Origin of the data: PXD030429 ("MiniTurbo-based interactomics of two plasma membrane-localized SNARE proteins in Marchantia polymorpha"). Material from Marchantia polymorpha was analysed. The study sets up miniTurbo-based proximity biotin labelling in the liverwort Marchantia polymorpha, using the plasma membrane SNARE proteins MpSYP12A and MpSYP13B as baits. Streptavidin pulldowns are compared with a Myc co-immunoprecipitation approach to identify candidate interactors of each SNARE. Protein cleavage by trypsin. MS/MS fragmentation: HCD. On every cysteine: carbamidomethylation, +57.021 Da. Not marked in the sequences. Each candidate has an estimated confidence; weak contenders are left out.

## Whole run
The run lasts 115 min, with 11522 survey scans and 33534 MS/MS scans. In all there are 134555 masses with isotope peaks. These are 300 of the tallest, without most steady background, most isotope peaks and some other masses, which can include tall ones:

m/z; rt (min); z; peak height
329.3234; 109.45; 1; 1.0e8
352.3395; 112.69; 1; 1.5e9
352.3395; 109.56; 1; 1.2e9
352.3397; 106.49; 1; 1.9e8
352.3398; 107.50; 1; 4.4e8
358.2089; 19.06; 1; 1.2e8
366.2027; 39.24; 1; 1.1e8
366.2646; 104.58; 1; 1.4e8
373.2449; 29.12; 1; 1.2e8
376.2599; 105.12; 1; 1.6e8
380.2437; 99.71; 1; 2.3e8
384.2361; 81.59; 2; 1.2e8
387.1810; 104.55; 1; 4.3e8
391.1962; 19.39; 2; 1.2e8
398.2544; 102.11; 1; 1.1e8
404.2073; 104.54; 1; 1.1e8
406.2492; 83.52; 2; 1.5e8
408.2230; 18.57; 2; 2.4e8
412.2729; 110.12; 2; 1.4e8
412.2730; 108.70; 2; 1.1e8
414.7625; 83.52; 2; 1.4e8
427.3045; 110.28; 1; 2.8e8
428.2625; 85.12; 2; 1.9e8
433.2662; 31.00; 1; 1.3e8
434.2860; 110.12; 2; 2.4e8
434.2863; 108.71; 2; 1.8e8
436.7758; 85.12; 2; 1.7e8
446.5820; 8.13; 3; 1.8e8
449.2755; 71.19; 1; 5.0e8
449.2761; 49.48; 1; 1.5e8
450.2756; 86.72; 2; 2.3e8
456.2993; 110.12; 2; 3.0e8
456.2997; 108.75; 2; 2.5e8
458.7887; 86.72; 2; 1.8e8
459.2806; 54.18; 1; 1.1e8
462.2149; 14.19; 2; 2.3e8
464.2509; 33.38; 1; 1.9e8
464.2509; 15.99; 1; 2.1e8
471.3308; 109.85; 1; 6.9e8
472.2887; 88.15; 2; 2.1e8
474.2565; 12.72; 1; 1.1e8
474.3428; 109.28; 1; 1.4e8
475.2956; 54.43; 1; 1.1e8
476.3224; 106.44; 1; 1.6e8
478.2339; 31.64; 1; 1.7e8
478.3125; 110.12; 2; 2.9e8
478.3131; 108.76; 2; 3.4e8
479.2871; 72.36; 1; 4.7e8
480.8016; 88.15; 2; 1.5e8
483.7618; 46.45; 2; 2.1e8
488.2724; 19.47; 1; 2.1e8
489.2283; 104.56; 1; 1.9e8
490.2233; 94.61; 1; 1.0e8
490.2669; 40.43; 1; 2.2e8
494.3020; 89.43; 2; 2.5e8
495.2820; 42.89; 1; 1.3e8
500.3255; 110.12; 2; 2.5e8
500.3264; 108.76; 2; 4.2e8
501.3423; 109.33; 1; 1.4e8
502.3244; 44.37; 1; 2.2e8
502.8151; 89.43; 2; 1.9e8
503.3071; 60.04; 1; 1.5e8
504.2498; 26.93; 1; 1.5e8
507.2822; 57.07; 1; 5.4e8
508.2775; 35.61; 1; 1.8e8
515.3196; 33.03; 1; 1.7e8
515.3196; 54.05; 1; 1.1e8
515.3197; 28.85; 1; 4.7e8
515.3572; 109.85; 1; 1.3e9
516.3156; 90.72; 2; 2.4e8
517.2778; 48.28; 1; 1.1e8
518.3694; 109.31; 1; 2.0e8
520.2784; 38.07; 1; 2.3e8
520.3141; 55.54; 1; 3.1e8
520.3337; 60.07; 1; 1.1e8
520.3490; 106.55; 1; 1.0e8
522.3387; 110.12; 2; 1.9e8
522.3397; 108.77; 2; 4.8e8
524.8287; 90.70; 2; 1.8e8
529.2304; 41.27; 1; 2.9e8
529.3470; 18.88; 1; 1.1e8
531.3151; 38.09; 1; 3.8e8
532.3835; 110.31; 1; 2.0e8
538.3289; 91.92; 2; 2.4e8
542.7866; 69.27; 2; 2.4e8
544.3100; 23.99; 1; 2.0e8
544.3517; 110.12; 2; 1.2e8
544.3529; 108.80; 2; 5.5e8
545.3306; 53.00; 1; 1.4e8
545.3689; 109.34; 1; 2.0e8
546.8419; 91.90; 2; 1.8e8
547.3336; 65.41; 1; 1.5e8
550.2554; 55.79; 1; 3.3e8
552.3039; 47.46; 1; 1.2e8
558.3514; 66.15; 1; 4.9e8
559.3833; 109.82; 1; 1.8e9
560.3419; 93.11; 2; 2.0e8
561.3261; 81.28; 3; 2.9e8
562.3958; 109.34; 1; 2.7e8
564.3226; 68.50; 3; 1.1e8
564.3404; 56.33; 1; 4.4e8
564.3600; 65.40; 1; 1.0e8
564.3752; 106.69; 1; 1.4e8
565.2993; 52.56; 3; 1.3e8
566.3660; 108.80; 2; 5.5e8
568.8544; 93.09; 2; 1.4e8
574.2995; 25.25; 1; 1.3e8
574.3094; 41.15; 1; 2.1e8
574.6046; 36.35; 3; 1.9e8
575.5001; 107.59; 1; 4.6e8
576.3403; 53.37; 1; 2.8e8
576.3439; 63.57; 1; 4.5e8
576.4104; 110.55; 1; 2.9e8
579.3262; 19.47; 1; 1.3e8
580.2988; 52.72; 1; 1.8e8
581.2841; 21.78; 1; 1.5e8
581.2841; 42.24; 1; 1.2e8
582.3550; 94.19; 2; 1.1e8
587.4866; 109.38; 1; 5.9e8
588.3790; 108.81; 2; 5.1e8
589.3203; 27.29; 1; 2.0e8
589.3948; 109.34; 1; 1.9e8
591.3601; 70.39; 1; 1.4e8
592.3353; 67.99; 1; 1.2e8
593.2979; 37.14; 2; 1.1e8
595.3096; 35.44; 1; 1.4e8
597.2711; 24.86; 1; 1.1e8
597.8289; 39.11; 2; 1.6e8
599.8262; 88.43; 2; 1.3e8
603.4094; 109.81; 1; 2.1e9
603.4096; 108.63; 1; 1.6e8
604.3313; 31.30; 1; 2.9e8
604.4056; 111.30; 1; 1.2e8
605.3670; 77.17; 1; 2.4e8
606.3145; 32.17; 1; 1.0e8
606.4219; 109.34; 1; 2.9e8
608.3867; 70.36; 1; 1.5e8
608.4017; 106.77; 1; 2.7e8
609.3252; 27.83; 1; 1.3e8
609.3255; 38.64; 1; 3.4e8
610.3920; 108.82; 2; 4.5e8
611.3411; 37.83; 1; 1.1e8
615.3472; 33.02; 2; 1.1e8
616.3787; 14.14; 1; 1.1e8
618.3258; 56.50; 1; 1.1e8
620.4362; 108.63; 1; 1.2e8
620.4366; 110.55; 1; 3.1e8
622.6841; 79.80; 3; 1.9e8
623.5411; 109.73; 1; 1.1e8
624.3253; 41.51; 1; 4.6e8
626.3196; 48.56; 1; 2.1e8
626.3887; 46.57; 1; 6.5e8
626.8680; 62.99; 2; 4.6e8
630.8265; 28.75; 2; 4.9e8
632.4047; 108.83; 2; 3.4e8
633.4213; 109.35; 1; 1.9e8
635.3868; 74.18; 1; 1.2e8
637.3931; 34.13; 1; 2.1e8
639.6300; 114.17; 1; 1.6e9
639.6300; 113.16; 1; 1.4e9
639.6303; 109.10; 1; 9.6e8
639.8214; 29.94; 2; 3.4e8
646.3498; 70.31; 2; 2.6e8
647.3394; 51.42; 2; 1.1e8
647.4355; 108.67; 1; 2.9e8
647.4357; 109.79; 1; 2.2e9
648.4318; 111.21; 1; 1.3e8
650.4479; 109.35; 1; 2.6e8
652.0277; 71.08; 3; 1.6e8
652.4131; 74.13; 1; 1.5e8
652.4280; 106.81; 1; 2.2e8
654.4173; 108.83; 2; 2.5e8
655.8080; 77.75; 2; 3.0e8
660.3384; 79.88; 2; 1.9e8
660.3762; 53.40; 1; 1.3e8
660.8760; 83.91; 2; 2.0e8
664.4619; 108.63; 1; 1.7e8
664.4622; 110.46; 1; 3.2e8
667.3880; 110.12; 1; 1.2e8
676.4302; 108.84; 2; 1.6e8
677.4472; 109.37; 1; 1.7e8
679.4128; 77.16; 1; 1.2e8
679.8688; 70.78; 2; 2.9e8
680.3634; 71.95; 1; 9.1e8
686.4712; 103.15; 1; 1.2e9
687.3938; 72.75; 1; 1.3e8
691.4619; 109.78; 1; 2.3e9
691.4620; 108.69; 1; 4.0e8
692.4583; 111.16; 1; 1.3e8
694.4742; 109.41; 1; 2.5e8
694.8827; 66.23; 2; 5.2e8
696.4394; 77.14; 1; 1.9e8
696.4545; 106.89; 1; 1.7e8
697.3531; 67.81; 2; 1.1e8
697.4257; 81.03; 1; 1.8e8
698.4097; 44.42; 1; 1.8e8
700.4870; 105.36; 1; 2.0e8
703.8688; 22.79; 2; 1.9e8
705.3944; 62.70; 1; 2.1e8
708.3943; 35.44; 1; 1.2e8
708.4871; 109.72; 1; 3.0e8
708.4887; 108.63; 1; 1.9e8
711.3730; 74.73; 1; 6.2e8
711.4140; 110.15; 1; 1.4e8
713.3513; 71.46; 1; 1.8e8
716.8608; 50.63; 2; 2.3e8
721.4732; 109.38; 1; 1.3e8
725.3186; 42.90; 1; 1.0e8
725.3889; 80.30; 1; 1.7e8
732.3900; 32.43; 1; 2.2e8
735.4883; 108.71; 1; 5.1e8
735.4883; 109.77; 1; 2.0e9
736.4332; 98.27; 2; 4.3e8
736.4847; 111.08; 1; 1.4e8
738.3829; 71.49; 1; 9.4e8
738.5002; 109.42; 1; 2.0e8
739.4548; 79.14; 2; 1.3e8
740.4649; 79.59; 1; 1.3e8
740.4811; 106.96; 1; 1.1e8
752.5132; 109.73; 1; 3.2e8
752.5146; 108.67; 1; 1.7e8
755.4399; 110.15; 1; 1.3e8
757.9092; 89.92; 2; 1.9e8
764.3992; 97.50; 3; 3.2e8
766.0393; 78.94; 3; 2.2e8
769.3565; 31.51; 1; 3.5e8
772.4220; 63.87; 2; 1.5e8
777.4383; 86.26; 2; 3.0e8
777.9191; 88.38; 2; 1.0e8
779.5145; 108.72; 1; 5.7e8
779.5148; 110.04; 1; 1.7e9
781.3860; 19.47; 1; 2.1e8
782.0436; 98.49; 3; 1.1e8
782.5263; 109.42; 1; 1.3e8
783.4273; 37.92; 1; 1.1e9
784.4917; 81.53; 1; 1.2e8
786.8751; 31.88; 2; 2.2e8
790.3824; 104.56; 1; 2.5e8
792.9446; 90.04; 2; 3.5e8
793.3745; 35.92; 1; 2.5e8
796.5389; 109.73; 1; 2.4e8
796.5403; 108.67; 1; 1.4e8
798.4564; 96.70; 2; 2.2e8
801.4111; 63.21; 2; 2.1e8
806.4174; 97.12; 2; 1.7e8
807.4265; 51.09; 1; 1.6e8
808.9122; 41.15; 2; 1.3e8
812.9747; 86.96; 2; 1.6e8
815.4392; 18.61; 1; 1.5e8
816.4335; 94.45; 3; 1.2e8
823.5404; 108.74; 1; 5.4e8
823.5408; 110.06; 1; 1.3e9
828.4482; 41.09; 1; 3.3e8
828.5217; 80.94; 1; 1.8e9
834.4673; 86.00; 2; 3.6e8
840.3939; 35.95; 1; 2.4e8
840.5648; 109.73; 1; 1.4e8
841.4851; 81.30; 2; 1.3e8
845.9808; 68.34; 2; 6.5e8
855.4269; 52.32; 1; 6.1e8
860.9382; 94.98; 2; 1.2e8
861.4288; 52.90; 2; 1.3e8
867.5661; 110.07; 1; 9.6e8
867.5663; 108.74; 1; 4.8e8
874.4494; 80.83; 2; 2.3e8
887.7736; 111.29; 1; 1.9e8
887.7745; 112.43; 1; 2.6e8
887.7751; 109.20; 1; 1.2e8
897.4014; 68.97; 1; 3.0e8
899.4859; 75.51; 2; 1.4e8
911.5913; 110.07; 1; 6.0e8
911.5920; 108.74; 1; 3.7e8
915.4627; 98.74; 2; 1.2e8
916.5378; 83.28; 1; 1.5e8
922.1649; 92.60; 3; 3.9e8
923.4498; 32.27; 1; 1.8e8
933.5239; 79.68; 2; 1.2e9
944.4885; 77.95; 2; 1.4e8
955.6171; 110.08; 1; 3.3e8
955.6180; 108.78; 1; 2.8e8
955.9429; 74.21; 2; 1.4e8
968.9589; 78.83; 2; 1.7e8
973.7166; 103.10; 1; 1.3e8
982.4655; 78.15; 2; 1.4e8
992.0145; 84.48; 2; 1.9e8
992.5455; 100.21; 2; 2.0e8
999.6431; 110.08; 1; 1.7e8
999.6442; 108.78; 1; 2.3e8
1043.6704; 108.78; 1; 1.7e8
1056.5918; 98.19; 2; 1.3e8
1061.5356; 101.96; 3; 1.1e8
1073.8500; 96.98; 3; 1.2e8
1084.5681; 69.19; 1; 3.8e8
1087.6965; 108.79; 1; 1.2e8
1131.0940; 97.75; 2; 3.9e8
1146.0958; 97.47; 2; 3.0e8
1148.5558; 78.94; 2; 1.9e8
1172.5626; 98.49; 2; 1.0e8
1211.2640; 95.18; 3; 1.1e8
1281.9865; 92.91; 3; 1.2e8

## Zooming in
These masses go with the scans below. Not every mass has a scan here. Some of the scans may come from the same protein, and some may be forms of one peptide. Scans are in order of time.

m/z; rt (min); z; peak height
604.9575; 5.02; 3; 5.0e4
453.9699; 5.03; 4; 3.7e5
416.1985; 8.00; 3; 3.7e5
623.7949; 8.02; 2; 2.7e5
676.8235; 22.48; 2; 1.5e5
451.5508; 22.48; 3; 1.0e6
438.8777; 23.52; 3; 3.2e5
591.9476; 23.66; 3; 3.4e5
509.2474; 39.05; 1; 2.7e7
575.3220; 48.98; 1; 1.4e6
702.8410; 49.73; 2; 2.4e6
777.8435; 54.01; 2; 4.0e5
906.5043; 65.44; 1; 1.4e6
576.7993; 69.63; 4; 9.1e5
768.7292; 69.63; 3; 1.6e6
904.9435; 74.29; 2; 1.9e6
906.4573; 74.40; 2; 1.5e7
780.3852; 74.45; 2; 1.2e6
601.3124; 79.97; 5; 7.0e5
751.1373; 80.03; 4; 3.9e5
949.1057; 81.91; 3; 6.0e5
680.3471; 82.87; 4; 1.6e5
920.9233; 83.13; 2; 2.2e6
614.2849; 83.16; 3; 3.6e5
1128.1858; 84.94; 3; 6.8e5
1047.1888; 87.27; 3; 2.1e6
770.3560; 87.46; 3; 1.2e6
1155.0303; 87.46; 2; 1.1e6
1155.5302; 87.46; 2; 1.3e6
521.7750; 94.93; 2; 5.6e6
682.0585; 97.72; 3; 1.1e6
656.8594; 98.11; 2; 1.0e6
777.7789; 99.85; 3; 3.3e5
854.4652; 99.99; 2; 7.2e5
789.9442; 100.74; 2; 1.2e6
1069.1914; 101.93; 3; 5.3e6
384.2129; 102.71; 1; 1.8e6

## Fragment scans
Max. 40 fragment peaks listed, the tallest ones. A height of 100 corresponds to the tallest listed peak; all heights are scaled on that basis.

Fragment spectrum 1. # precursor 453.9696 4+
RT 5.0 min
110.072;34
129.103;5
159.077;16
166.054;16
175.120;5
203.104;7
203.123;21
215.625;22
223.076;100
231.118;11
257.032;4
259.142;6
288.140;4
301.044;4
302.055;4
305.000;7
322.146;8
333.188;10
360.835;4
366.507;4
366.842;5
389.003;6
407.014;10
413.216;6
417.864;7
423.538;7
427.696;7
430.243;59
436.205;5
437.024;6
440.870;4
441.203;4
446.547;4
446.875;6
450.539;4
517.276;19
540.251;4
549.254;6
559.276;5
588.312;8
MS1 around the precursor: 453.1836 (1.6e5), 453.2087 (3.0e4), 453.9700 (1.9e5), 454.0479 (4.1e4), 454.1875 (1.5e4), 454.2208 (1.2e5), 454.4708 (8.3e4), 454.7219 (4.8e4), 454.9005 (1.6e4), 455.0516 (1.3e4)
Peak labels:
Imm-H 110.072
internal AS 159.077
y1 175.120
y4(2+) 215.625
y5(2+) 259.142
y3 333.188
b9(3+) 366.507
b9(3+) iso1 366.842
y4-NH3 413.216
b7(2+) 427.696
y4 430.243
y5 517.276
b9-H2O(2+) 540.251
b9(2+) 549.254
y15(3+) 559.276
y6 588.312
Likeliest peptide: HSERETNKDQASPGTR
Confidence: 99%
Source protein: AP-3 complex subunit delta (Mp_1g21790, A0AAF6ASU4)

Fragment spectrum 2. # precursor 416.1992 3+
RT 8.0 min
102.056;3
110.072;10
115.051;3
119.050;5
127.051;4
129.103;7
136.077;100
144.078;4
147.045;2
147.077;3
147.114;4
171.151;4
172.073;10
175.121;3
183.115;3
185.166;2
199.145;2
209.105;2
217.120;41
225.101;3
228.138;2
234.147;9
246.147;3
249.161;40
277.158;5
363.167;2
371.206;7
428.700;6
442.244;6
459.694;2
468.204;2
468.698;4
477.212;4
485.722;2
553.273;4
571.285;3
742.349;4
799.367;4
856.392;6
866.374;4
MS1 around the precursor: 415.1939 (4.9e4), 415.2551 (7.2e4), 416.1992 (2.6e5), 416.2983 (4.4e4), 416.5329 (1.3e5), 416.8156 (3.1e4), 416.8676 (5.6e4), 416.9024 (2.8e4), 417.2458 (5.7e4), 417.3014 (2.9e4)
Peak labels:
Imm-E 102.056
Imm-H 110.072
internal GG 115.051
y1-H2O 129.103
Imm-Y 136.077
internal NG-CO 144.078
y1 147.114
internal NG 172.073
internal AH 209.105
y2-NH3 217.120
internal HS 225.101
y2 234.147
a2 249.161
b2 277.158
y7-NH3(2+) 363.167
y3 371.206
y9(2+) 428.700
y4 442.244
y10-NH3(2+) 477.212
y10(2+) 485.722
y5-H2O 553.273
y5 571.285
y7 742.349
y8 799.367
y9 856.392
Likeliest peptide: YLNGGGNEAHSK
Confidence: 99%
Source protein: Coatomer subunit gamma (AXG93_2839s1150, A0A176VDS9)

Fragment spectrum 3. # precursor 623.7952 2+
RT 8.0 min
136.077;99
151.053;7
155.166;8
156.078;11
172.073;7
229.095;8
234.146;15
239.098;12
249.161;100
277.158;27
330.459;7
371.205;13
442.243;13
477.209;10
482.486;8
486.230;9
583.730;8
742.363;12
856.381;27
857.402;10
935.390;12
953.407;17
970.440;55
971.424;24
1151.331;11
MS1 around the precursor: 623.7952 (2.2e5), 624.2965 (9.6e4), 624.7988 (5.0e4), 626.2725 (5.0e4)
The same neutral mass as scan 2, in a different charge state and at about the same time. The peaks in common include scan 2's b2, y2, y3 and y4.
Peak labels:
Imm-Y 136.077
internal NG 172.073
internal NGG 229.095
y2 234.146
a2 249.161
b2 277.158
y3 371.205
y4 442.243
y10-NH3(2+) 477.209
y10-NH3 953.407
y10 970.440
Likeliest peptide: YLNGGGNEAHSK
Confidence: 99%
Source protein: Coatomer subunit gamma (AXG93_2839s1150, A0A176VDS9)

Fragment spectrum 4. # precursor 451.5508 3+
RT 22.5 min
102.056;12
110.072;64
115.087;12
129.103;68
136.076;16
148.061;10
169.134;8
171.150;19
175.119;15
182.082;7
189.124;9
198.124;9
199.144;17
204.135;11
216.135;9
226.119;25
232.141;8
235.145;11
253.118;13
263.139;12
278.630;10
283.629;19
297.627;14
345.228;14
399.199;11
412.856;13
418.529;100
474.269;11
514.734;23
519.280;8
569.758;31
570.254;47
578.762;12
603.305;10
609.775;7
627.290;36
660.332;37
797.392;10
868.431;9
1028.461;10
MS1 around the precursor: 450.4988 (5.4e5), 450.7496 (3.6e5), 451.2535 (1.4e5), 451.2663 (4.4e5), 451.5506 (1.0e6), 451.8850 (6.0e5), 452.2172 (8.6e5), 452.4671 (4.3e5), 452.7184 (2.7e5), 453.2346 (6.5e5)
Peak labels:
Imm-E 102.056
Imm-H 110.072
a2 169.134
y1 175.119
internal PQ-CO 198.124
internal PQ 226.119
y2 232.141
y3 345.228
y7(2+) 399.199
y11(3+) 418.529
y4 474.269
y9(2+) 514.734
y10-H2O(2+) 569.758
y10-NH3(2+) 570.254
y10(2+) 578.762
y5 603.305
y11(2+) 627.290
y6 660.332
y7 797.392
y8 868.431
y9 1028.461
Likeliest peptide: VPQCAHGEEIGR
Confidence: 99%
Source protein: AP-3 complex subunit delta (Mp_1g21790, A0AAF6ASU4)

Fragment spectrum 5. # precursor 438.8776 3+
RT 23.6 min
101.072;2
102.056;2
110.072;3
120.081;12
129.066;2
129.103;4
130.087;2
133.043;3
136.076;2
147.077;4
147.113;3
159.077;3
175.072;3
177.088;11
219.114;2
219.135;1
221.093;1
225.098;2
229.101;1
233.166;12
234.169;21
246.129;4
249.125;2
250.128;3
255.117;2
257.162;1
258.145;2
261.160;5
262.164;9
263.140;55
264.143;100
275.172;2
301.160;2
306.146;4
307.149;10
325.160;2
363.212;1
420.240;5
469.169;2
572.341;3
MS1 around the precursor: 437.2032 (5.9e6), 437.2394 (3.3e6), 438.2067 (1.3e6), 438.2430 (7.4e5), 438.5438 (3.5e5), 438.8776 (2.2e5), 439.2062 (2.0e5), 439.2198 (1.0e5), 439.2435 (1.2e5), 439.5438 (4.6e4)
Peak labels:
Imm-Q 101.072
Imm-E 102.056
Imm-H 110.072
y1-H2O 129.103
y1-NH3 130.087
a1 133.043
y1 147.113
a2 246.129
y2-H2O 257.162
y2-NH3 258.145
y2 275.172
y5 572.341
Likeliest peptide: CLSHEDPSIQK with an M+1 precursor
Confidence: 70%
Source protein: AP-3 complex subunit delta (Mp_1g21790, A0AAF6ASU4), if the peptide is right

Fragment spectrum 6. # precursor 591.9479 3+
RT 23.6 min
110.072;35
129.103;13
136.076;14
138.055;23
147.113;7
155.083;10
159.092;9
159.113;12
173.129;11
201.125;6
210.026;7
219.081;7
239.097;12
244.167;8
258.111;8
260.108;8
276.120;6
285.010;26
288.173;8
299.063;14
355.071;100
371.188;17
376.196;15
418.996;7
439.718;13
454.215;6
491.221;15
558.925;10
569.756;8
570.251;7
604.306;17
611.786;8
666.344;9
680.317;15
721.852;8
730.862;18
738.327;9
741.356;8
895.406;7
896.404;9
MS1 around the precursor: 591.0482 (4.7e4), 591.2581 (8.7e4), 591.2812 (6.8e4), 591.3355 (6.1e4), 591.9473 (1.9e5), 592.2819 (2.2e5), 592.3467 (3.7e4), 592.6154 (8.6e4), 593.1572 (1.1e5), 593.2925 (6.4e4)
Peak labels:
Imm-H 110.072
a2 159.113
y7(2+) 371.188
y4 376.196
y8(2+) 439.718
y5 491.221
y15(3+) 558.925
y6 604.306
y11(2+) 611.786
y12(2+) 680.317
y7 741.356
b8 896.404
Likeliest peptide: VSLDHTQDHHIDSGGR
Confidence: 90%
Source protein: AP-3 complex subunit delta (Mp_1g21790, A0AAF6ASU4)

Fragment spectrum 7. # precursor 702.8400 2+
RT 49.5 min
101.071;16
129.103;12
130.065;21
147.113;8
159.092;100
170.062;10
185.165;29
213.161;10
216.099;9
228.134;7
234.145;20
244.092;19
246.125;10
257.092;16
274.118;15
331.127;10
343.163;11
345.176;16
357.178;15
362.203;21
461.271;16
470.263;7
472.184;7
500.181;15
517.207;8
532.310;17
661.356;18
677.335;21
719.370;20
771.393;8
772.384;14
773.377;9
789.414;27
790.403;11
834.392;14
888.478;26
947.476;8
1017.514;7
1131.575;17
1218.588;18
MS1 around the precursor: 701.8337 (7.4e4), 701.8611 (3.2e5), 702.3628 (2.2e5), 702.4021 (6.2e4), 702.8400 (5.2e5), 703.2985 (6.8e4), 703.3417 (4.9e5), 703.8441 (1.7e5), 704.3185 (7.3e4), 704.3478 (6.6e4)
Peak labels:
Imm-Q 101.071
y1-H2O 129.103
y1 147.113
Imm-W 159.092
internal QS 216.099
internal VQ 228.134
y2 234.145
internal NE 244.092
a2 246.125
b2 274.118
internal SNE 331.127
internal NEV 343.163
y3-NH3 345.176
internal EVQ 357.178
y3 362.203
y4 461.271
b4-NH3 500.181
b4 517.207
y5 532.310
y6 661.356
y7-H2O 771.393
y7-NH3 772.384
y7 789.414
y8 888.478
y9 1017.514
y10 1131.575
y11 1218.588
Likeliest peptide: WSNEVQEAVQSK
Confidence: 99%
Source protein: Coatomer subunit gamma (AXG93_2839s1150, A0A176VDS9)

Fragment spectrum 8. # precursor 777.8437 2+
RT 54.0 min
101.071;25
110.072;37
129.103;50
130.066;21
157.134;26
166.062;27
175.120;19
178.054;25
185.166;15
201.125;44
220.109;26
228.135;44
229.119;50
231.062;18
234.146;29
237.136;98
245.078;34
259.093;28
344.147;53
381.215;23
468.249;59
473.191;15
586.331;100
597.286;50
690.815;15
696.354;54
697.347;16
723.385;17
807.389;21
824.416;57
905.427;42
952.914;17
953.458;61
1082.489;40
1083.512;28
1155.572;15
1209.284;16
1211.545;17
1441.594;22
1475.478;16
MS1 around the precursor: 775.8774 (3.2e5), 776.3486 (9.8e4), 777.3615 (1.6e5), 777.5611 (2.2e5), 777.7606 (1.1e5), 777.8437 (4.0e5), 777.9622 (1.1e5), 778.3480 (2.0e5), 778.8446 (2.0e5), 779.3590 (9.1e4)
Peak labels:
Imm-Q 101.071
y1-H2O 129.103
a2 201.125
internal QV 228.135
b2 229.119
internal DD 231.062
y2 234.146
internal DE 245.078
internal EE 259.093
b3 344.147
y3 381.215
y4 468.249
b4 473.191
y5 597.286
y6 696.354
y7-NH3 807.389
y7 824.416
y8 953.458
y9 1082.489
y10 1211.545
y12 1441.594
Likeliest peptide: LDDEEEQVESFSK
Confidence: 99%
Source protein: AP-3 complex subunit delta (Mp_1g21790, A0AAF6ASU4)

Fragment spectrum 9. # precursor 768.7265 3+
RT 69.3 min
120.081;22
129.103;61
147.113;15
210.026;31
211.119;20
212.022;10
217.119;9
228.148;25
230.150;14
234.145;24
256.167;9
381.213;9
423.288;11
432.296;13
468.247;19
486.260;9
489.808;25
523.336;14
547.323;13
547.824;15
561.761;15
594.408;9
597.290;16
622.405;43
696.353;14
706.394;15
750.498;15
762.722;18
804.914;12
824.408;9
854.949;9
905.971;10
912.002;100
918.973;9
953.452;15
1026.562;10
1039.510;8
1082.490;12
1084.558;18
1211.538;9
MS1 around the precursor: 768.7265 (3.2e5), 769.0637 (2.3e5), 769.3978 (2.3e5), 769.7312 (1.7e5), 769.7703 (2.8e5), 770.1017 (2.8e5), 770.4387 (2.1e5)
Relative to scan 8, the neutral mass is about 749.48 Da heavier. Shared peaks include scan 8's y3, y4, y5, y6, y7, y8, y9 and y10.
Peak labels:
Imm-F 120.081
y1-H2O 129.103
y1 147.113
b2-NH3 211.119
y2-NH3 217.119
b2 228.148
y2 234.145
y3 381.213
b8-H2O(2+) 423.288
b8(2+) 432.296
y4 468.247
b9(2+) 489.808
b5 523.336
b10(2+) 547.323
b10(2+) iso1 547.824
a6 594.408
y5 597.290
b6 622.405
y6 696.353
b7 750.498
p-H2O(3+) 762.722
b14(2+) 804.914
y7 824.408
b16(2+) 918.973
y8 953.452
y9 1082.490
y10 1211.538
Likeliest peptide: ARPVVVKLDDEEEQVESFSK
Confidence: 99%
Source protein: AP-3 complex subunit delta (Mp_1g21790, A0AAF6ASU4)

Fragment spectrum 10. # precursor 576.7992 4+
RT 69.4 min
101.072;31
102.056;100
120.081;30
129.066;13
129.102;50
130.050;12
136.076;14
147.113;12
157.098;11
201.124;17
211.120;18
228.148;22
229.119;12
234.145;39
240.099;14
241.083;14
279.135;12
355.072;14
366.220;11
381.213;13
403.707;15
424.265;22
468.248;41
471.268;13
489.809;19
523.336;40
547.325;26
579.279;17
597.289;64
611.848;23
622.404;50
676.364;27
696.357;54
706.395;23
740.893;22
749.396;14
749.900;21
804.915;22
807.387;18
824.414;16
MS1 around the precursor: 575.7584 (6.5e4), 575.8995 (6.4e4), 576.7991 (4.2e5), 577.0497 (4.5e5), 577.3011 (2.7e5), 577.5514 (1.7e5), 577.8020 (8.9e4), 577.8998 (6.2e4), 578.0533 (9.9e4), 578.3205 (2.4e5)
Same neutral mass as scan 9, at another charge and at about the same time. Recurring here: scan 9's b14(2+), y1, y2, y3, y4, y5, y6 and y7.
Peak labels:
Imm-Q 101.072
Imm-E 102.056
Imm-F 120.081
y1-H2O 129.102
y1 147.113
internal LD-CO 201.124
b2-NH3 211.120
b2 228.148
internal LD 229.119
y2 234.145
y3 381.213
y7-H2O(2+) 403.707
b4 424.265
y4 468.248
b9(2+) 489.809
b5 523.336
b10(2+) 547.325
y5-H2O 579.279
y5 597.289
b11(2+) 611.848
b6 622.404
b12(2+) 676.364
y6 696.357
b13(2+) 740.893
b14(2+) 804.915
y7-NH3 807.387
y7 824.414
Likeliest peptide: ARPVVVKLDDEEEQVESFSK
Confidence: 99%
Source protein: AP-3 complex subunit delta (Mp_1g21790, A0AAF6ASU4)

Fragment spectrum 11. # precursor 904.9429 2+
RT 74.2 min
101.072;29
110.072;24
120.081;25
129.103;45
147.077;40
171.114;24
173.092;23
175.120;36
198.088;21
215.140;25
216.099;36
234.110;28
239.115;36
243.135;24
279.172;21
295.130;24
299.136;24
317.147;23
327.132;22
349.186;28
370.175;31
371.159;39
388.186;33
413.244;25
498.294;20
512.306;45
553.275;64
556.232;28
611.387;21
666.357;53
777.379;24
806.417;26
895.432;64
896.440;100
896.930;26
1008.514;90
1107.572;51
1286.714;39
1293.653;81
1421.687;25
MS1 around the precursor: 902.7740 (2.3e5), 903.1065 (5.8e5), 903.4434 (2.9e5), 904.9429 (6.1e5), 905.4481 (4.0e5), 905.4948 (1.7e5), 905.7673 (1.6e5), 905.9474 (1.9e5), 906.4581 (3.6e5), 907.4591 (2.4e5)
Peak labels:
a1 101.072
Imm-F 120.081
internal IG 171.114
internal TA 173.092
y1 175.120
b2-H2O 198.088
b2 216.099
b3-H2O 299.136
b3 317.147
y3 349.186
b4-H2O 370.175
b4-NH3 371.159
b4 388.186
y5 553.275
b6-NH3 556.232
y6 666.357
y8 895.432
p-NH3(2+) 896.440
y9 1008.514
y10 1107.572
y12 1293.653
Likeliest peptide: QSTAQGEVLNDIGFSSR
Confidence: 99%
Source protein: AP-3 complex subunit delta (Mp_1g21790, A0AAF6ASU4)

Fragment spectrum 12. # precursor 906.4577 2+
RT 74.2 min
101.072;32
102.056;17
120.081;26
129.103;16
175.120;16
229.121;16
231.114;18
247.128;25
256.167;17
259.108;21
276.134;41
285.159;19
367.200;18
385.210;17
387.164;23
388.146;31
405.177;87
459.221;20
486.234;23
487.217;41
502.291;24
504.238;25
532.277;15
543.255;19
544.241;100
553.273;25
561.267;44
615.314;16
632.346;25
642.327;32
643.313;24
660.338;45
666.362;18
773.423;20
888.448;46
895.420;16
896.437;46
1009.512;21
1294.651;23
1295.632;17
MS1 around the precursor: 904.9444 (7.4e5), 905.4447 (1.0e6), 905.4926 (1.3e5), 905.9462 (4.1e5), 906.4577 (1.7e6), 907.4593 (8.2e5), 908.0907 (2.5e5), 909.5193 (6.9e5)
Peak labels:
a1 101.072
Imm-E 102.056
Imm-F 120.081
y1 175.120
y5 553.273
y6 666.362
y8 895.420
p-NH3(2+) 896.437
b13-H2O 1295.632
Likeliest peptide: QSTAQGEVLNDIGFSSR with an M+3 precursor
Confidence: 40%
Alternatives: MHMPRASARGLGVTDGR (prob. 20%)
Source protein: AP-3 complex subunit delta (Mp_1g21790, A0AAF6ASU4), if the peptide is right

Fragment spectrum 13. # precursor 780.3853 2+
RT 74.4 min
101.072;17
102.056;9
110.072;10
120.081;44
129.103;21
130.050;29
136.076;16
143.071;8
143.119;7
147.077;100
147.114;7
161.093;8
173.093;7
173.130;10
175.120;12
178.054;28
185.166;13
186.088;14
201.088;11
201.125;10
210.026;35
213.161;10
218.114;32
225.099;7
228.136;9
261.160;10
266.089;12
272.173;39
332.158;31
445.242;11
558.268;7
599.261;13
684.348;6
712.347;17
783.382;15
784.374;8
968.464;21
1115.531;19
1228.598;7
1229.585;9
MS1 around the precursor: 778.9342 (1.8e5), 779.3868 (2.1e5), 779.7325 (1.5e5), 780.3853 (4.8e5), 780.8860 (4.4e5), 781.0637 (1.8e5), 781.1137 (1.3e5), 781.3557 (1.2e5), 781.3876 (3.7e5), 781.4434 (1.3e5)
Peak labels:
Imm-Q 101.072
Imm-H 110.072
Imm-F 120.081
y1-NH3 130.050
y1 147.077
internal GQ 186.088
y2-NH3 201.088
y2 218.114
b2 225.099
internal IGG 228.136
internal FI 261.160
y4 332.158
y5 445.242
b10(2+) 558.268
b5 599.261
a6 684.348
b6 712.347
b7 783.382
b9 968.464
b10 1115.531
Likeliest peptide: SHTCLLAGQFIGGAQ
Confidence: 99%
Source protein: Coatomer subunit gamma (AXG93_2839s1150, A0A176VDS9)

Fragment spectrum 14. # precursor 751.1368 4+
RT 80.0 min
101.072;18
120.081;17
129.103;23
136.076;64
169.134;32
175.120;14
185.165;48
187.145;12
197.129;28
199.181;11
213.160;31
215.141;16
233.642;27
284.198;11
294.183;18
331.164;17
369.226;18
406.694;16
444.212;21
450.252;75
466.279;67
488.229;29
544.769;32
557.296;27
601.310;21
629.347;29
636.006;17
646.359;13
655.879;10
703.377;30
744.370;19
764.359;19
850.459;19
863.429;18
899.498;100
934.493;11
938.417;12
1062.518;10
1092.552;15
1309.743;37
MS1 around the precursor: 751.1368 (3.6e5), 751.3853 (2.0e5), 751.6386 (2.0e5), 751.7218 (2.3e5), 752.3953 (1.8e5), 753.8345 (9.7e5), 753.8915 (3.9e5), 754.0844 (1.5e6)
Peak labels:
a1 101.072
Imm-F 120.081
Imm-Y 136.076
y1 175.120
y4(2+) 233.642
y3 369.226
b6(2+) 406.694
y4 466.279
b7(2+) 488.229
b8(2+) 544.769
b9(2+) 601.310
y5 629.347
y6 744.370
Likeliest peptide: QRHENFYLLSDEKPVLSSLDYPPPR with an M+1 precursor
Confidence: 90%
Source protein: AP-3 complex subunit delta (Mp_1g21790, A0AAF6ASU4)

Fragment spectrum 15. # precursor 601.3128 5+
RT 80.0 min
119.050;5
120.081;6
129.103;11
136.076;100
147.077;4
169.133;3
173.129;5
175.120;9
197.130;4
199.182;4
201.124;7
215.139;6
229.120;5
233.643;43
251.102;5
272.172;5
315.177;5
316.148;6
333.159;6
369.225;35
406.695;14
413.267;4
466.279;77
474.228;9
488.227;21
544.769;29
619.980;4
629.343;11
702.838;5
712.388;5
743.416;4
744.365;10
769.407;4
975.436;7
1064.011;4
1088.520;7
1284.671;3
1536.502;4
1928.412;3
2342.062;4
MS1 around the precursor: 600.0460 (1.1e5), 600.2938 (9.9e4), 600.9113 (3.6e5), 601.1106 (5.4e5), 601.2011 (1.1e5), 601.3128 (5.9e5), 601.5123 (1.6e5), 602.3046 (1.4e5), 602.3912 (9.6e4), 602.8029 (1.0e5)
Peak labels:
Imm-F 120.081
Imm-Y 136.076
internal PV-CO 169.133
internal LS-CO 173.129
y1 175.120
internal PV 197.130
internal LS 201.124
internal LD 229.120
y4(2+) 233.643
y2 272.172
y5(2+) 315.177
internal LSD 316.148
b5(2+) 333.159
y3 369.225
b6(2+) 406.695
y4 466.279
b7(2+) 488.227
b8(2+) 544.769
y5 629.343
y6 744.365
b7 975.436
b8 1088.520
Likeliest peptide: QRHENFYLLSDEKPVLSSLDYPPPR with an M+2 precursor
Confidence: 90%
Source protein: AP-3 complex subunit delta (Mp_1g21790, A0AAF6ASU4)

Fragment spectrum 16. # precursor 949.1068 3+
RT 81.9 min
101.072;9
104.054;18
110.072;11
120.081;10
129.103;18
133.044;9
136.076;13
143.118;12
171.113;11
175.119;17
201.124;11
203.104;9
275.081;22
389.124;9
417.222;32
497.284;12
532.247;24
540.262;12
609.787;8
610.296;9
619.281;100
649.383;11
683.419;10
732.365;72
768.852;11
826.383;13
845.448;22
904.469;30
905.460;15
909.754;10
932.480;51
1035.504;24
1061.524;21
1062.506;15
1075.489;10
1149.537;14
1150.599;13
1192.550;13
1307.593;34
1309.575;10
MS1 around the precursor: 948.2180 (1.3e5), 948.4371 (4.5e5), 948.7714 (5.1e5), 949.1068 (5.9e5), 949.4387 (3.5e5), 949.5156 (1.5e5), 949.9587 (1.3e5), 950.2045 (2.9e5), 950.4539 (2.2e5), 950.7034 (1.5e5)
Peak labels:
Imm-Q 101.072
Imm-M 104.054
Imm-H 110.072
Imm-C(cam) 133.044
a2 143.118
b2 171.113
y1 175.119
internal SL 201.124
internal NC 275.081
internal NCN 389.124
y3 417.222
y4 532.247
b5 540.262
y5 619.281
y6 732.365
b14(2+) 768.852
b15(2+) 826.383
y7 845.448
b9 904.469
y8 932.480
b10 1035.504
y9 1061.524
y10 1192.550
y11 1307.593
b12 1309.575
Likeliest peptide: VAMTHPPAVMNCNIDMESLISDQNR with an M+2 precursor
Confidence: 99%
Source protein: Coatomer subunit gamma (AXG93_2839s1150, A0A176VDS9)

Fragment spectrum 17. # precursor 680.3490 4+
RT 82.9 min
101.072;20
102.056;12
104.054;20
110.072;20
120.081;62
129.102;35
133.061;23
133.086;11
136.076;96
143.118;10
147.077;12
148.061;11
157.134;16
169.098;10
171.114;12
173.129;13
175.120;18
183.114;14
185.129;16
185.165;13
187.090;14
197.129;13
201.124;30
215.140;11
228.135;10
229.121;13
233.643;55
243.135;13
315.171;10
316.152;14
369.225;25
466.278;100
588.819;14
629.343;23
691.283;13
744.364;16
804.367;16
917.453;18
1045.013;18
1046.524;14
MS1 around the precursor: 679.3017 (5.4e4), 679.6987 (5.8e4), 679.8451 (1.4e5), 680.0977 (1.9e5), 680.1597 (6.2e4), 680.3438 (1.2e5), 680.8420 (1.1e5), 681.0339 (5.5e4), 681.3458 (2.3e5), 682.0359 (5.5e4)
Peak labels:
Imm-E 102.056
Imm-H 110.072
Imm-F 120.081
Imm-Y 136.076
internal LS-CO 173.129
y1 175.120
internal LS-H2O 183.114
internal PV 197.129
internal LS 201.124
internal LD 229.121
y4(2+) 233.643
y5(2+) 315.171
internal LSD 316.152
y3 369.225
y4 466.278
y5 629.343
b5 691.283
y6 744.364
b6 804.367
b7 917.453
Likeliest peptide: HENFYLLSDEKPVLSSLDYPPPR with an M+2 precursor
Confidence: 90%
Source protein: AP-3 complex subunit delta (Mp_1g21790, A0AAF6ASU4)

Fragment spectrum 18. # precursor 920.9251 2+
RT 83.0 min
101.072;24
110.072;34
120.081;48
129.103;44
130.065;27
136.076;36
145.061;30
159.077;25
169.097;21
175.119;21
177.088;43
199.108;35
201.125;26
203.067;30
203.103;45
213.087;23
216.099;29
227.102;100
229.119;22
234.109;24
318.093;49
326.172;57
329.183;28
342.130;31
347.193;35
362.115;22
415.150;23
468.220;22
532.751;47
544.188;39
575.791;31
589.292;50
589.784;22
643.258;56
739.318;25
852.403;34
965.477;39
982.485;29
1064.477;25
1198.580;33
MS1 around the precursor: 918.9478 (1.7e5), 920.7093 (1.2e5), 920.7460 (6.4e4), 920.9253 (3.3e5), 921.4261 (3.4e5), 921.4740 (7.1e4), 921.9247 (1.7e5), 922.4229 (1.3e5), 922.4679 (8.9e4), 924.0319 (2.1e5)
Peak labels:
Imm-Q 101.072
Imm-H 110.072
y2-H2O 159.077
y2 177.088
b2 203.067
y3-H2O 216.099
y3 234.109
b3 318.093
internal PEV 326.172
y4-H2O 329.183
internal DPE 342.130
y4 347.193
b4 415.150
b5 544.188
b6 643.258
b13-NH3(2+) 739.318
y11 1198.580
Likeliest peptide: SDDPEVCAQIHEIIGSA
Confidence: 99%
Source protein: Coatomer subunit gamma (AXG93_2839s1150, A0A176VDS9)

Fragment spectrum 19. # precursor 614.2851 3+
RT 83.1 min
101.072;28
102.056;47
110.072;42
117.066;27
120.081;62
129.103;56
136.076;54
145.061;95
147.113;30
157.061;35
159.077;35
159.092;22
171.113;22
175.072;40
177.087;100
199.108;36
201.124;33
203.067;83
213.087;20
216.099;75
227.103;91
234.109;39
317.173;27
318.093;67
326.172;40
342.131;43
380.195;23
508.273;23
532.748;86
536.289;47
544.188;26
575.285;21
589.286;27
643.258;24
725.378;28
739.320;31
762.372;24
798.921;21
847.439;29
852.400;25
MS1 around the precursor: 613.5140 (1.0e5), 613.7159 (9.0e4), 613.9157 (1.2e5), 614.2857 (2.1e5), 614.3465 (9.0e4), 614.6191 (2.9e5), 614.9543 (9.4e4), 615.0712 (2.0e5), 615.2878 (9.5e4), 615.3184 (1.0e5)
The same neutral mass as scan 18, at another charge and at about the same time. Recurring here: that scan's b2, b3, b5, b6, y2 and y3.
Peak labels:
Imm-Q 101.072
Imm-E 102.056
Imm-H 110.072
y2-H2O 159.077
a2 175.072
y2 177.087
b2 203.067
y3-H2O 216.099
y3 234.109
b3 318.093
internal PEV 326.172
internal DPE 342.131
internal IHE 380.195
b5 544.188
b6 643.258
b13-NH3(2+) 739.320
y14(2+) 762.372
Likeliest peptide: SDDPEVCAQIHEIIGSA
Confidence: 90%
Source protein: Coatomer subunit gamma (AXG93_2839s1150, A0A176VDS9)

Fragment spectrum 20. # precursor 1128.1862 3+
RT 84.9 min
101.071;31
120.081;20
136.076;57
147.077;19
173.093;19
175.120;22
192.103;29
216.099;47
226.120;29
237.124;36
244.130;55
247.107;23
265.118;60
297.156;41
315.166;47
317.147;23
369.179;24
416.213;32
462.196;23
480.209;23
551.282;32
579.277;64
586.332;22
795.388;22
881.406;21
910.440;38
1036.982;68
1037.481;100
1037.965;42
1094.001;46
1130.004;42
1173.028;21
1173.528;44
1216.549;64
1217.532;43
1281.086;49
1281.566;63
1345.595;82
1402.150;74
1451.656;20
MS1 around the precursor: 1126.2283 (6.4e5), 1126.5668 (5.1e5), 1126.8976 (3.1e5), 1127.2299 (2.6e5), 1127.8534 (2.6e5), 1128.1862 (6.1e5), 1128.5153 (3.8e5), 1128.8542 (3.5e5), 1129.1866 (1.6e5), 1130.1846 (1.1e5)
Peak labels:
Imm-Q 101.071
Imm-F 120.081
Imm-Y 136.076
y1 175.120
internal SQ 216.099
internal PQ 226.120
a2 237.124
b2-H2O 247.107
b2 265.118
internal SQV-H2O 297.156
internal SQV 315.166
internal TSQ 317.147
internal TSQV 416.213
b4-H2O 462.196
b4 480.209
a5 551.282
b5 579.277
y7 910.440
y17(2+) 1036.982
b9 1037.481
y18(2+) 1094.001
y20(2+) 1173.028
y20(2+) iso1 1173.528
y21(2+) 1216.549
y22(2+) 1281.086
y23(2+) 1345.595
y24(2+) 1402.150
y25(2+) 1451.656
Likeliest peptide: YTSQVIEESSANPQSGDRPFYDYLEGCLR with an M+1 precursor
Confidence: 90%
Source protein: Coatomer subunit gamma (AXG93_2839s1150, A0A176VDS9)

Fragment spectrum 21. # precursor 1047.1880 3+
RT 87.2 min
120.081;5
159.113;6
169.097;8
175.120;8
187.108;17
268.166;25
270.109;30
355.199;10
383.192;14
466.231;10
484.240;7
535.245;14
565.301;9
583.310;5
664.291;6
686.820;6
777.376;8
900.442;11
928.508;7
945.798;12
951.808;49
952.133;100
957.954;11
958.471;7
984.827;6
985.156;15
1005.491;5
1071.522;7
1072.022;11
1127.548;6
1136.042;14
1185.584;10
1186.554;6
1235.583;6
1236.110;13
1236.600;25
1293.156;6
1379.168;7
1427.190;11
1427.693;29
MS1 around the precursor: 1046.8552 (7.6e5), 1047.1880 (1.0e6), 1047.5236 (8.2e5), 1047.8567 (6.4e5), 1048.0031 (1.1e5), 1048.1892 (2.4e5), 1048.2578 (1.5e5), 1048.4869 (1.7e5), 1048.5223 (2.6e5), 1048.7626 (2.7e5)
Peak labels:
a2 159.113
b2-H2O 169.097
y1 175.120
b2 187.108
b3-H2O 268.166
internal PGD 270.109
internal PGDL 383.192
internal PGDLT 484.240
y5 535.245
internal PGDLTV 583.310
y6 664.291
y12(2+) 686.820
y7 777.376
y17(2+) 900.442
y18(2+) 957.954
y28(3+) 984.827
y28(3+) iso1 985.156
y9 1005.491
y20(2+) 1071.522
y20(2+) iso1 1072.022
y21-NH3(2+) 1127.548
y21(2+) 1136.042
y22(2+) 1185.584
y11 1235.583
y23(2+) 1236.110
y27(2+) 1427.190
y27(2+) iso1 1427.693
Likeliest peptide: VSVPGDLTVENLDGLGSLHTEEVLEGSSER with an M+1 precursor
Confidence: 99%
Source protein: AP-3 complex subunit delta (Mp_1g21790, A0AAF6ASU4)

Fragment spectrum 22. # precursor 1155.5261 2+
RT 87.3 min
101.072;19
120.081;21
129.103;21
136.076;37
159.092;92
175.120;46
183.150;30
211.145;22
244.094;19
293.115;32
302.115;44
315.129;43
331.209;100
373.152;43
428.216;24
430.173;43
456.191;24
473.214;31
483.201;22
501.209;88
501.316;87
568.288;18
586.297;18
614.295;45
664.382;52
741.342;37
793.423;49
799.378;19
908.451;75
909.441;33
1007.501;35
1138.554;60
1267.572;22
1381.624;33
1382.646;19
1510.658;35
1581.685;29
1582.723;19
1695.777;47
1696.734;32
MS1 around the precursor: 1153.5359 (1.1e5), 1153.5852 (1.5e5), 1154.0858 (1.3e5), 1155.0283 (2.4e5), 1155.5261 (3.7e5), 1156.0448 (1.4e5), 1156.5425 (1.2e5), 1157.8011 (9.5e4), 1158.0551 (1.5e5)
Peak labels:
a2 101.072
Imm-Y 136.076
Imm-W 159.092
y1 175.120
internal EY 293.115
internal WD 302.115
internal NAE 315.129
y3 331.209
internal AWD 373.152
internal INAE 428.216
b4 430.173
a5 473.214
b5-H2O 483.201
b5 501.209
y5 501.316
a6 586.297
b6 614.295
y6 664.382
y7 793.423
b8 799.378
y8 908.451
y10 1138.554
y12 1382.646
y14 1582.723
y15 1696.734
Likeliest peptide: GAWDAINAEN(+0.98)EMVDEYGIGVR
Confidence: 55%
Alternatives: GAWDAINAENEMVDEYGIGVR with an M+1 precursor (prob. 40%)
Source protein: Coatomer subunit gamma (AXG93_2839s1150, A0A176VDS9)

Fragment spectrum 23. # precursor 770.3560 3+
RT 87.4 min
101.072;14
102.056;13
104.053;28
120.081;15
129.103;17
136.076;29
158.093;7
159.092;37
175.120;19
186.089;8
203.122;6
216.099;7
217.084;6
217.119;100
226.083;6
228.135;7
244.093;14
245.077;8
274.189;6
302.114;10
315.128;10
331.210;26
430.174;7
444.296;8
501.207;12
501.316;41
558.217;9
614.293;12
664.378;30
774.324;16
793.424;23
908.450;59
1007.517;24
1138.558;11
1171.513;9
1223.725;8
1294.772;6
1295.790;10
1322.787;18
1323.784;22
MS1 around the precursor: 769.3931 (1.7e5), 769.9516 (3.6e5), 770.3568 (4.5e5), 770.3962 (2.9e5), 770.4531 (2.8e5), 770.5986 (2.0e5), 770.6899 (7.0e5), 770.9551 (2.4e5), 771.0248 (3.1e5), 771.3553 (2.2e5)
Peak labels:
a2 101.072
Imm-E 102.056
Imm-M 104.053
Imm-Y 136.076
y1-NH3 158.093
Imm-W 159.092
y1 175.120
internal NA 186.089
internal EN-CO 216.099
internal DE-CO 217.084
internal EN-H2O 226.083
internal IN 228.135
internal EN 244.093
internal DE 245.077
y2 274.189
internal WD 302.114
y3 331.210
b4 430.174
y4 444.296
b5 501.207
y5 501.316
b6 614.293
y6 664.378
y7 793.424
y8 908.450
y9 1007.517
y10 1138.558
b11 1171.513
Likeliest peptide: GAWDAINAENEMVDEYGIGVR
Confidence: 98%
Source protein: Coatomer subunit gamma (AXG93_2839s1150, A0A176VDS9)

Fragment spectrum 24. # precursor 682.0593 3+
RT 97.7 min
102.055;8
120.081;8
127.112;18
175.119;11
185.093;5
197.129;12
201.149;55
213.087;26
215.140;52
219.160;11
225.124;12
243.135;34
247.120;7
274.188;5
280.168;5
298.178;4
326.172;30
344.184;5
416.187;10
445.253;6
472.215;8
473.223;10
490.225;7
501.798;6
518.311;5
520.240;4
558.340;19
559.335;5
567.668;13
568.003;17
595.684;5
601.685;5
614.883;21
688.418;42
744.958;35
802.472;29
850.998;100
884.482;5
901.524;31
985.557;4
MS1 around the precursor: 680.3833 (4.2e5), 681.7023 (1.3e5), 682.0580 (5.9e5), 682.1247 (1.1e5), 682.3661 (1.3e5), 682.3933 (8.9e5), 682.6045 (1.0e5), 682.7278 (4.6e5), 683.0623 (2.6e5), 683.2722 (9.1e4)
Peak labels:
a1 102.055
Imm-F 120.081
y1 175.119
internal PD-CO 185.093
internal PD 213.087
a2 215.140
b2-H2O 225.124
b2 243.135
y2 274.188
b3-H2O 326.172
b3 344.184
y8(2+) 445.253
y9(2+) 501.798
y4 518.311
y10(2+) 558.340
y15(3+) 567.668
y15(3+) iso1 568.003
y11(2+) 614.883
y12(2+) 688.418
y13(2+) 744.958
y14(2+) 802.472
y15(2+) 850.998
y16(2+) 901.524
y9-NH3 985.557
Likeliest peptide: ELTPDLFILLASGRPFVR
Confidence: 99%
Source protein: AP-3 complex subunit delta (Mp_1g21790, A0AAF6ASU4)

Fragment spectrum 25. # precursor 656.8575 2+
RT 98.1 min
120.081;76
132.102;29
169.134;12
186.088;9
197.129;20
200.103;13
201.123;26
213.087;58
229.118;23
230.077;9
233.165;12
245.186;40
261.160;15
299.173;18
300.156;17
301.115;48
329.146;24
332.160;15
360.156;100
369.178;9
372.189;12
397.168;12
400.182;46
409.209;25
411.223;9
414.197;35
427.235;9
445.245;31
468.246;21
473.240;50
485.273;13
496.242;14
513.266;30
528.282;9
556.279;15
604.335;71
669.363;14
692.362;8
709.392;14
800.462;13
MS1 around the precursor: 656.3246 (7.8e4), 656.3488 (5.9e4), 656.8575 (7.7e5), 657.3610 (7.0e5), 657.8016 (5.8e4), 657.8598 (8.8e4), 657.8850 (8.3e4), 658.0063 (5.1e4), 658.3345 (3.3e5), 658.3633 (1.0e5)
Peak labels:
Imm-F 120.081
y1 132.102
y2 245.186
internal NAL 299.173
internal DNA 301.115
b3 329.146
internal PDF 360.156
a4 372.189
b4 400.182
internal PVPD 409.209
internal DNAL 414.197
internal PDFL 473.240
a5 485.273
b5-NH3 496.242
b5 513.266
internal PVPDF 556.279
y5 604.335
internal PVPDFL 669.363
b7-NH3 692.362
b7 709.392
y7 800.462
Likeliest peptide: VDNALPVPDFLL
Confidence: 90%
Source protein: AP-3 complex subunit delta (Mp_1g21790, A0AAF6ASU4)

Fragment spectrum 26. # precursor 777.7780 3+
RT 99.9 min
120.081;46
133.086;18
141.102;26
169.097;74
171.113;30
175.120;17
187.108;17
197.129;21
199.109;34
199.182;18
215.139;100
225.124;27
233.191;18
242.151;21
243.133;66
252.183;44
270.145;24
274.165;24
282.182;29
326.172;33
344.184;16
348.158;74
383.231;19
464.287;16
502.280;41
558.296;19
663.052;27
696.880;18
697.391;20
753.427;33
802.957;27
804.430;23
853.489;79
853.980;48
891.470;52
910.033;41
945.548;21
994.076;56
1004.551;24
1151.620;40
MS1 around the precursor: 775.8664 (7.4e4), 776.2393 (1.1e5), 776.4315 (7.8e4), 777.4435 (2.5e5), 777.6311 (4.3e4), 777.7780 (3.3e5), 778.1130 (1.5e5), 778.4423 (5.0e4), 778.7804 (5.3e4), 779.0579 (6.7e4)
Peak labels:
Imm-F 120.081
internal PA-CO 141.102
internal PA 169.097
internal TP-CO 171.113
y1 175.120
internal PV 197.129
internal TP 199.109
a2 215.139
b2-H2O 225.124
internal LQ 242.151
b2 243.133
internal TPA 270.145
internal PAI 282.182
b3-H2O 326.172
b3 344.184
internal LTPA 383.231
y4 502.280
y18(3+) 663.052
y12(2+) 696.880
y13(2+) 753.427
y14(2+) 802.957
y7 804.430
y15(2+) 853.489
y8 891.470
y16(2+) 910.033
y17(2+) 945.548
y18(2+) 994.076
y9 1004.551
y10 1151.620
Likeliest peptide: ELTPAITVLQLFLSSSKPVMR with an M+1 precursor
Confidence: 99%
Source protein: Coatomer subunit gamma (AXG93_2839s1150, A0A176VDS9)

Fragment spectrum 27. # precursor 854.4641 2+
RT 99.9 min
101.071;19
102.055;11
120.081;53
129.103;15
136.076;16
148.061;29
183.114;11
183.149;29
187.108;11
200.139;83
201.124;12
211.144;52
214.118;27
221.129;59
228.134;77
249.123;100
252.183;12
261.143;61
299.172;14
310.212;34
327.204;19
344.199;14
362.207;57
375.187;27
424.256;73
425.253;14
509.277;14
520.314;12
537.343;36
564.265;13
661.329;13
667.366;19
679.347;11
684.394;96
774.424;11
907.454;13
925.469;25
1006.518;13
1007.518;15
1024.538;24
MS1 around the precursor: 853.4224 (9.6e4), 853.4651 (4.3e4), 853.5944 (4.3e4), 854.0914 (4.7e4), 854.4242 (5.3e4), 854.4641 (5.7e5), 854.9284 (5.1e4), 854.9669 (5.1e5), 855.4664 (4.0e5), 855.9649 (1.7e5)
Peak labels:
Imm-E 102.055
Imm-F 120.081
y1 148.061
internal SL-H2O 183.114
internal PL-CO 183.149
internal NL-CO 200.139
internal SL 201.124
internal PL 211.144
internal VN 214.118
a2 221.129
internal NL 228.134
b2 249.123
y2 261.143
internal VPL 310.212
internal LVN 327.204
b3-H2O 344.199
b3 362.207
y3 375.187
internal PLVN 424.256
b4 509.277
internal PLVNL 537.343
y6-NH3 667.366
b6-H2O 679.347
y6 684.394
b8-H2O 907.454
b8 925.469
b9-H2O 1006.518
b9-H2O iso1 1007.518
b9 1024.538
Likeliest peptide: TFLFTSLDVPLVNLE
Confidence: 99%
Source protein: Coatomer subunit gamma (AXG93_2839s1150, A0A176VDS9)

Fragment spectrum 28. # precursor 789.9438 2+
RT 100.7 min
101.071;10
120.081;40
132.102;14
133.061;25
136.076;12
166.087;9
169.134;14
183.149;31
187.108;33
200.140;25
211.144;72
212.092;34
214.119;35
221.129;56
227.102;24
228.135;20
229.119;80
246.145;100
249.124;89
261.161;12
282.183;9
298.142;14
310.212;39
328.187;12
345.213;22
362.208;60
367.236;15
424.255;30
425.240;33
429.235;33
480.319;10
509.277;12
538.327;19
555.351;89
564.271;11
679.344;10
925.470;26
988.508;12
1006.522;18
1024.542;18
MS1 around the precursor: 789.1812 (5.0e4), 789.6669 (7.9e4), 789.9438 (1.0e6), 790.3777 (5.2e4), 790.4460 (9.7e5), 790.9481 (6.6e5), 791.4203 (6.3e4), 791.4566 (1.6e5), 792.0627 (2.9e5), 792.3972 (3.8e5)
Against scan 27, the neutral mass is about 129.04 Da lighter. Recurring here: that scan's b2, b3, b4, b8 and b9. Moved by the same mass: scan 27's y2 to 132.102 (y1 here), y3 to 246.145 (y2 here), y6 to 555.351 (y5 here).
Peak labels:
Imm-F 120.081
y1 132.102
internal PL-CO 183.149
internal PL 211.144
internal VN 214.119
a2 221.129
y2-H2O 228.135
y2-NH3 229.119
y2 246.145
b2 249.124
internal FL 261.161
internal VPL 310.212
y3-NH3 328.187
y3 345.213
b3 362.208
internal PLVN 424.255
internal LDVP 425.240
b4 509.277
y5-NH3 538.327
y5 555.351
b6-H2O 679.344
b8 925.470
b9-H2O 1006.522
b9 1024.542
Likeliest peptide: TFLFTSLDVPLVNL
Confidence: 99%
Source protein: Coatomer subunit gamma (AXG93_2839s1150, A0A176VDS9)

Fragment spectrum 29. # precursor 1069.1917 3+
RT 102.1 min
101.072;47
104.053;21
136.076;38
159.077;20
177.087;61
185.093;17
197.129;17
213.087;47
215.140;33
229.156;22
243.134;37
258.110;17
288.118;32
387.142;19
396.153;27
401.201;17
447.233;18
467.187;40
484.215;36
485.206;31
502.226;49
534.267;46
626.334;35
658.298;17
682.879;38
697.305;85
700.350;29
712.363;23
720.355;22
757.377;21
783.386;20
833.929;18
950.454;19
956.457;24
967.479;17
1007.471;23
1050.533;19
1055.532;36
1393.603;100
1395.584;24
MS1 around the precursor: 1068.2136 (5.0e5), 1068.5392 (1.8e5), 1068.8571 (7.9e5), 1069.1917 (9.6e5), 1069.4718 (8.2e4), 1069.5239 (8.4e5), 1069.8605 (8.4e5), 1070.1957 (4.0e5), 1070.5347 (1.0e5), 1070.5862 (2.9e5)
Peak labels:
Imm-Q 101.072
Imm-M 104.053
internal EGT 288.118
y4 447.233
y5 534.267
b6 658.298
y13(2+) 697.305
y7 720.355
b7 757.377
y9 950.454
b9 956.457
y10 1007.471
b10 1055.532
y13 1393.603
Likeliest peptide: ESLQEAVQAVITILGMQPCEGTESVSSNAR with an M+1 precursor
Confidence: 90%
Source protein: Coatomer subunit gamma (AXG93_2839s1150, A0A176VDS9)

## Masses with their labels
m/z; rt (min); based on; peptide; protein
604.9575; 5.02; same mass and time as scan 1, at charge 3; HSERETNKDQASPGTR; AP-3 complex subunit delta (A0AAF6ASU4)
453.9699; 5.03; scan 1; HSERETNKDQASPGTR; AP-3 complex subunit delta (A0AAF6ASU4)
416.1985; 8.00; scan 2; YLNGGGNEAHSK; Coatomer subunit gamma (A0A176VDS9)
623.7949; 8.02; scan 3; YLNGGGNEAHSK; Coatomer subunit gamma (A0A176VDS9)
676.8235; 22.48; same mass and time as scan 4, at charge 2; VPQCAHGEEIGR; AP-3 complex subunit delta (A0AAF6ASU4)
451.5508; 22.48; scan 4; VPQCAHGEEIGR; AP-3 complex subunit delta (A0AAF6ASU4)
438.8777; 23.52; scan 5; CLSHEDPSIQK with an M+1 precursor (uncertain); AP-3 complex subunit delta (A0AAF6ASU4), if the peptide is right
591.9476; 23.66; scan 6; VSLDHTQDHHIDSGGR; AP-3 complex subunit delta (A0AAF6ASU4)
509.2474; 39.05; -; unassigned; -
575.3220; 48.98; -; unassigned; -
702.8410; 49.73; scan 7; WSNEVQEAVQSK; Coatomer subunit gamma (A0A176VDS9)
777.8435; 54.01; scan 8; LDDEEEQVESFSK; AP-3 complex subunit delta (A0AAF6ASU4)
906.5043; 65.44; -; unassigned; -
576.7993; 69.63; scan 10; ARPVVVKLDDEEEQVESFSK; AP-3 complex subunit delta (A0AAF6ASU4)
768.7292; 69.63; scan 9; ARPVVVKLDDEEEQVESFSK; AP-3 complex subunit delta (A0AAF6ASU4)
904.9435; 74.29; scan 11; QSTAQGEVLNDIGFSSR; AP-3 complex subunit delta (A0AAF6ASU4)
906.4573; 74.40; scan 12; QSTAQGEVLNDIGFSSR with an M+3 precursor (only a guess); AP-3 complex subunit delta (A0AAF6ASU4), if the peptide is right
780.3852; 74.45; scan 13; SHTCLLAGQFIGGAQ; Coatomer subunit gamma (A0A176VDS9)
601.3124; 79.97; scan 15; QRHENFYLLSDEKPVLSSLDYPPPR with an M+2 precursor; AP-3 complex subunit delta (A0AAF6ASU4)
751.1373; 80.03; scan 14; QRHENFYLLSDEKPVLSSLDYPPPR with an M+1 precursor; AP-3 complex subunit delta (A0AAF6ASU4)
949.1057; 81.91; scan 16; VAMTHPPAVMNCNIDMESLISDQNR with an M+2 precursor; Coatomer subunit gamma (A0A176VDS9)
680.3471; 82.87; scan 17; HENFYLLSDEKPVLSSLDYPPPR with an M+2 precursor; AP-3 complex subunit delta (A0AAF6ASU4)
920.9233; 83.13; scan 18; SDDPEVCAQIHEIIGSA; Coatomer subunit gamma (A0A176VDS9)
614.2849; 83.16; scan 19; SDDPEVCAQIHEIIGSA; Coatomer subunit gamma (A0A176VDS9)
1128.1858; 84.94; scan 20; YTSQVIEESSANPQSGDRPFYDYLEGCLR with an M+1 precursor; Coatomer subunit gamma (A0A176VDS9)
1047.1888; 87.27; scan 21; VSVPGDLTVENLDGLGSLHTEEVLEGSSER with an M+1 precursor; AP-3 complex subunit delta (A0AAF6ASU4)
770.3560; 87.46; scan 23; GAWDAINAENEMVDEYGIGVR; Coatomer subunit gamma (A0A176VDS9)
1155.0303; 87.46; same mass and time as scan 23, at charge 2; GAWDAINAENEMVDEYGIGVR; Coatomer subunit gamma (A0A176VDS9)
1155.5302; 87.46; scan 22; GAWDAINAEN(+0.98)EMVDEYGIGVR (uncertain); Coatomer subunit gamma (A0A176VDS9)
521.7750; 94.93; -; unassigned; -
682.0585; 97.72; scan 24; ELTPDLFILLASGRPFVR; AP-3 complex subunit delta (A0AAF6ASU4)
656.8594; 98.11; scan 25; VDNALPVPDFLL; AP-3 complex subunit delta (A0AAF6ASU4)
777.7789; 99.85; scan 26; ELTPAITVLQLFLSSSKPVMR with an M+1 precursor; Coatomer subunit gamma (A0A176VDS9)
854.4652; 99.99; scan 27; TFLFTSLDVPLVNLE; Coatomer subunit gamma (A0A176VDS9)
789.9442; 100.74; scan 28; TFLFTSLDVPLVNL; Coatomer subunit gamma (A0A176VDS9)
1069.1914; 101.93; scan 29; ESLQEAVQAVITILGMQPCEGTESVSSNAR with an M+1 precursor; Coatomer subunit gamma (A0A176VDS9)
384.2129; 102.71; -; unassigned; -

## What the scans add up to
- Scans 1, 4, 6, 8, 9, 10, 11, 14, 15, 17, 21, 24 and 25: 11 peptides of AP-3 complex subunit delta (Mp_1g21790, A0AAF6ASU4). These scans cover residues 143-160, 421-432, 550-582, 698-727, 763-787, 822-841, 898-913 and 997-1008 of its 1008 residues. Scans 5 and 12 may belong here too.
- Scans 2, 3, 7, 13, 16, 18, 19, 20, 22, 23, 26, 27, 28 and 29: 11 peptides of Coatomer subunit gamma (AXG93_2839s1150, A0A176VDS9). These scans cover residues 181-192, 239-267, 291-311, 321-345, 541-567, 787-852 and 875-891 of its 891 residues.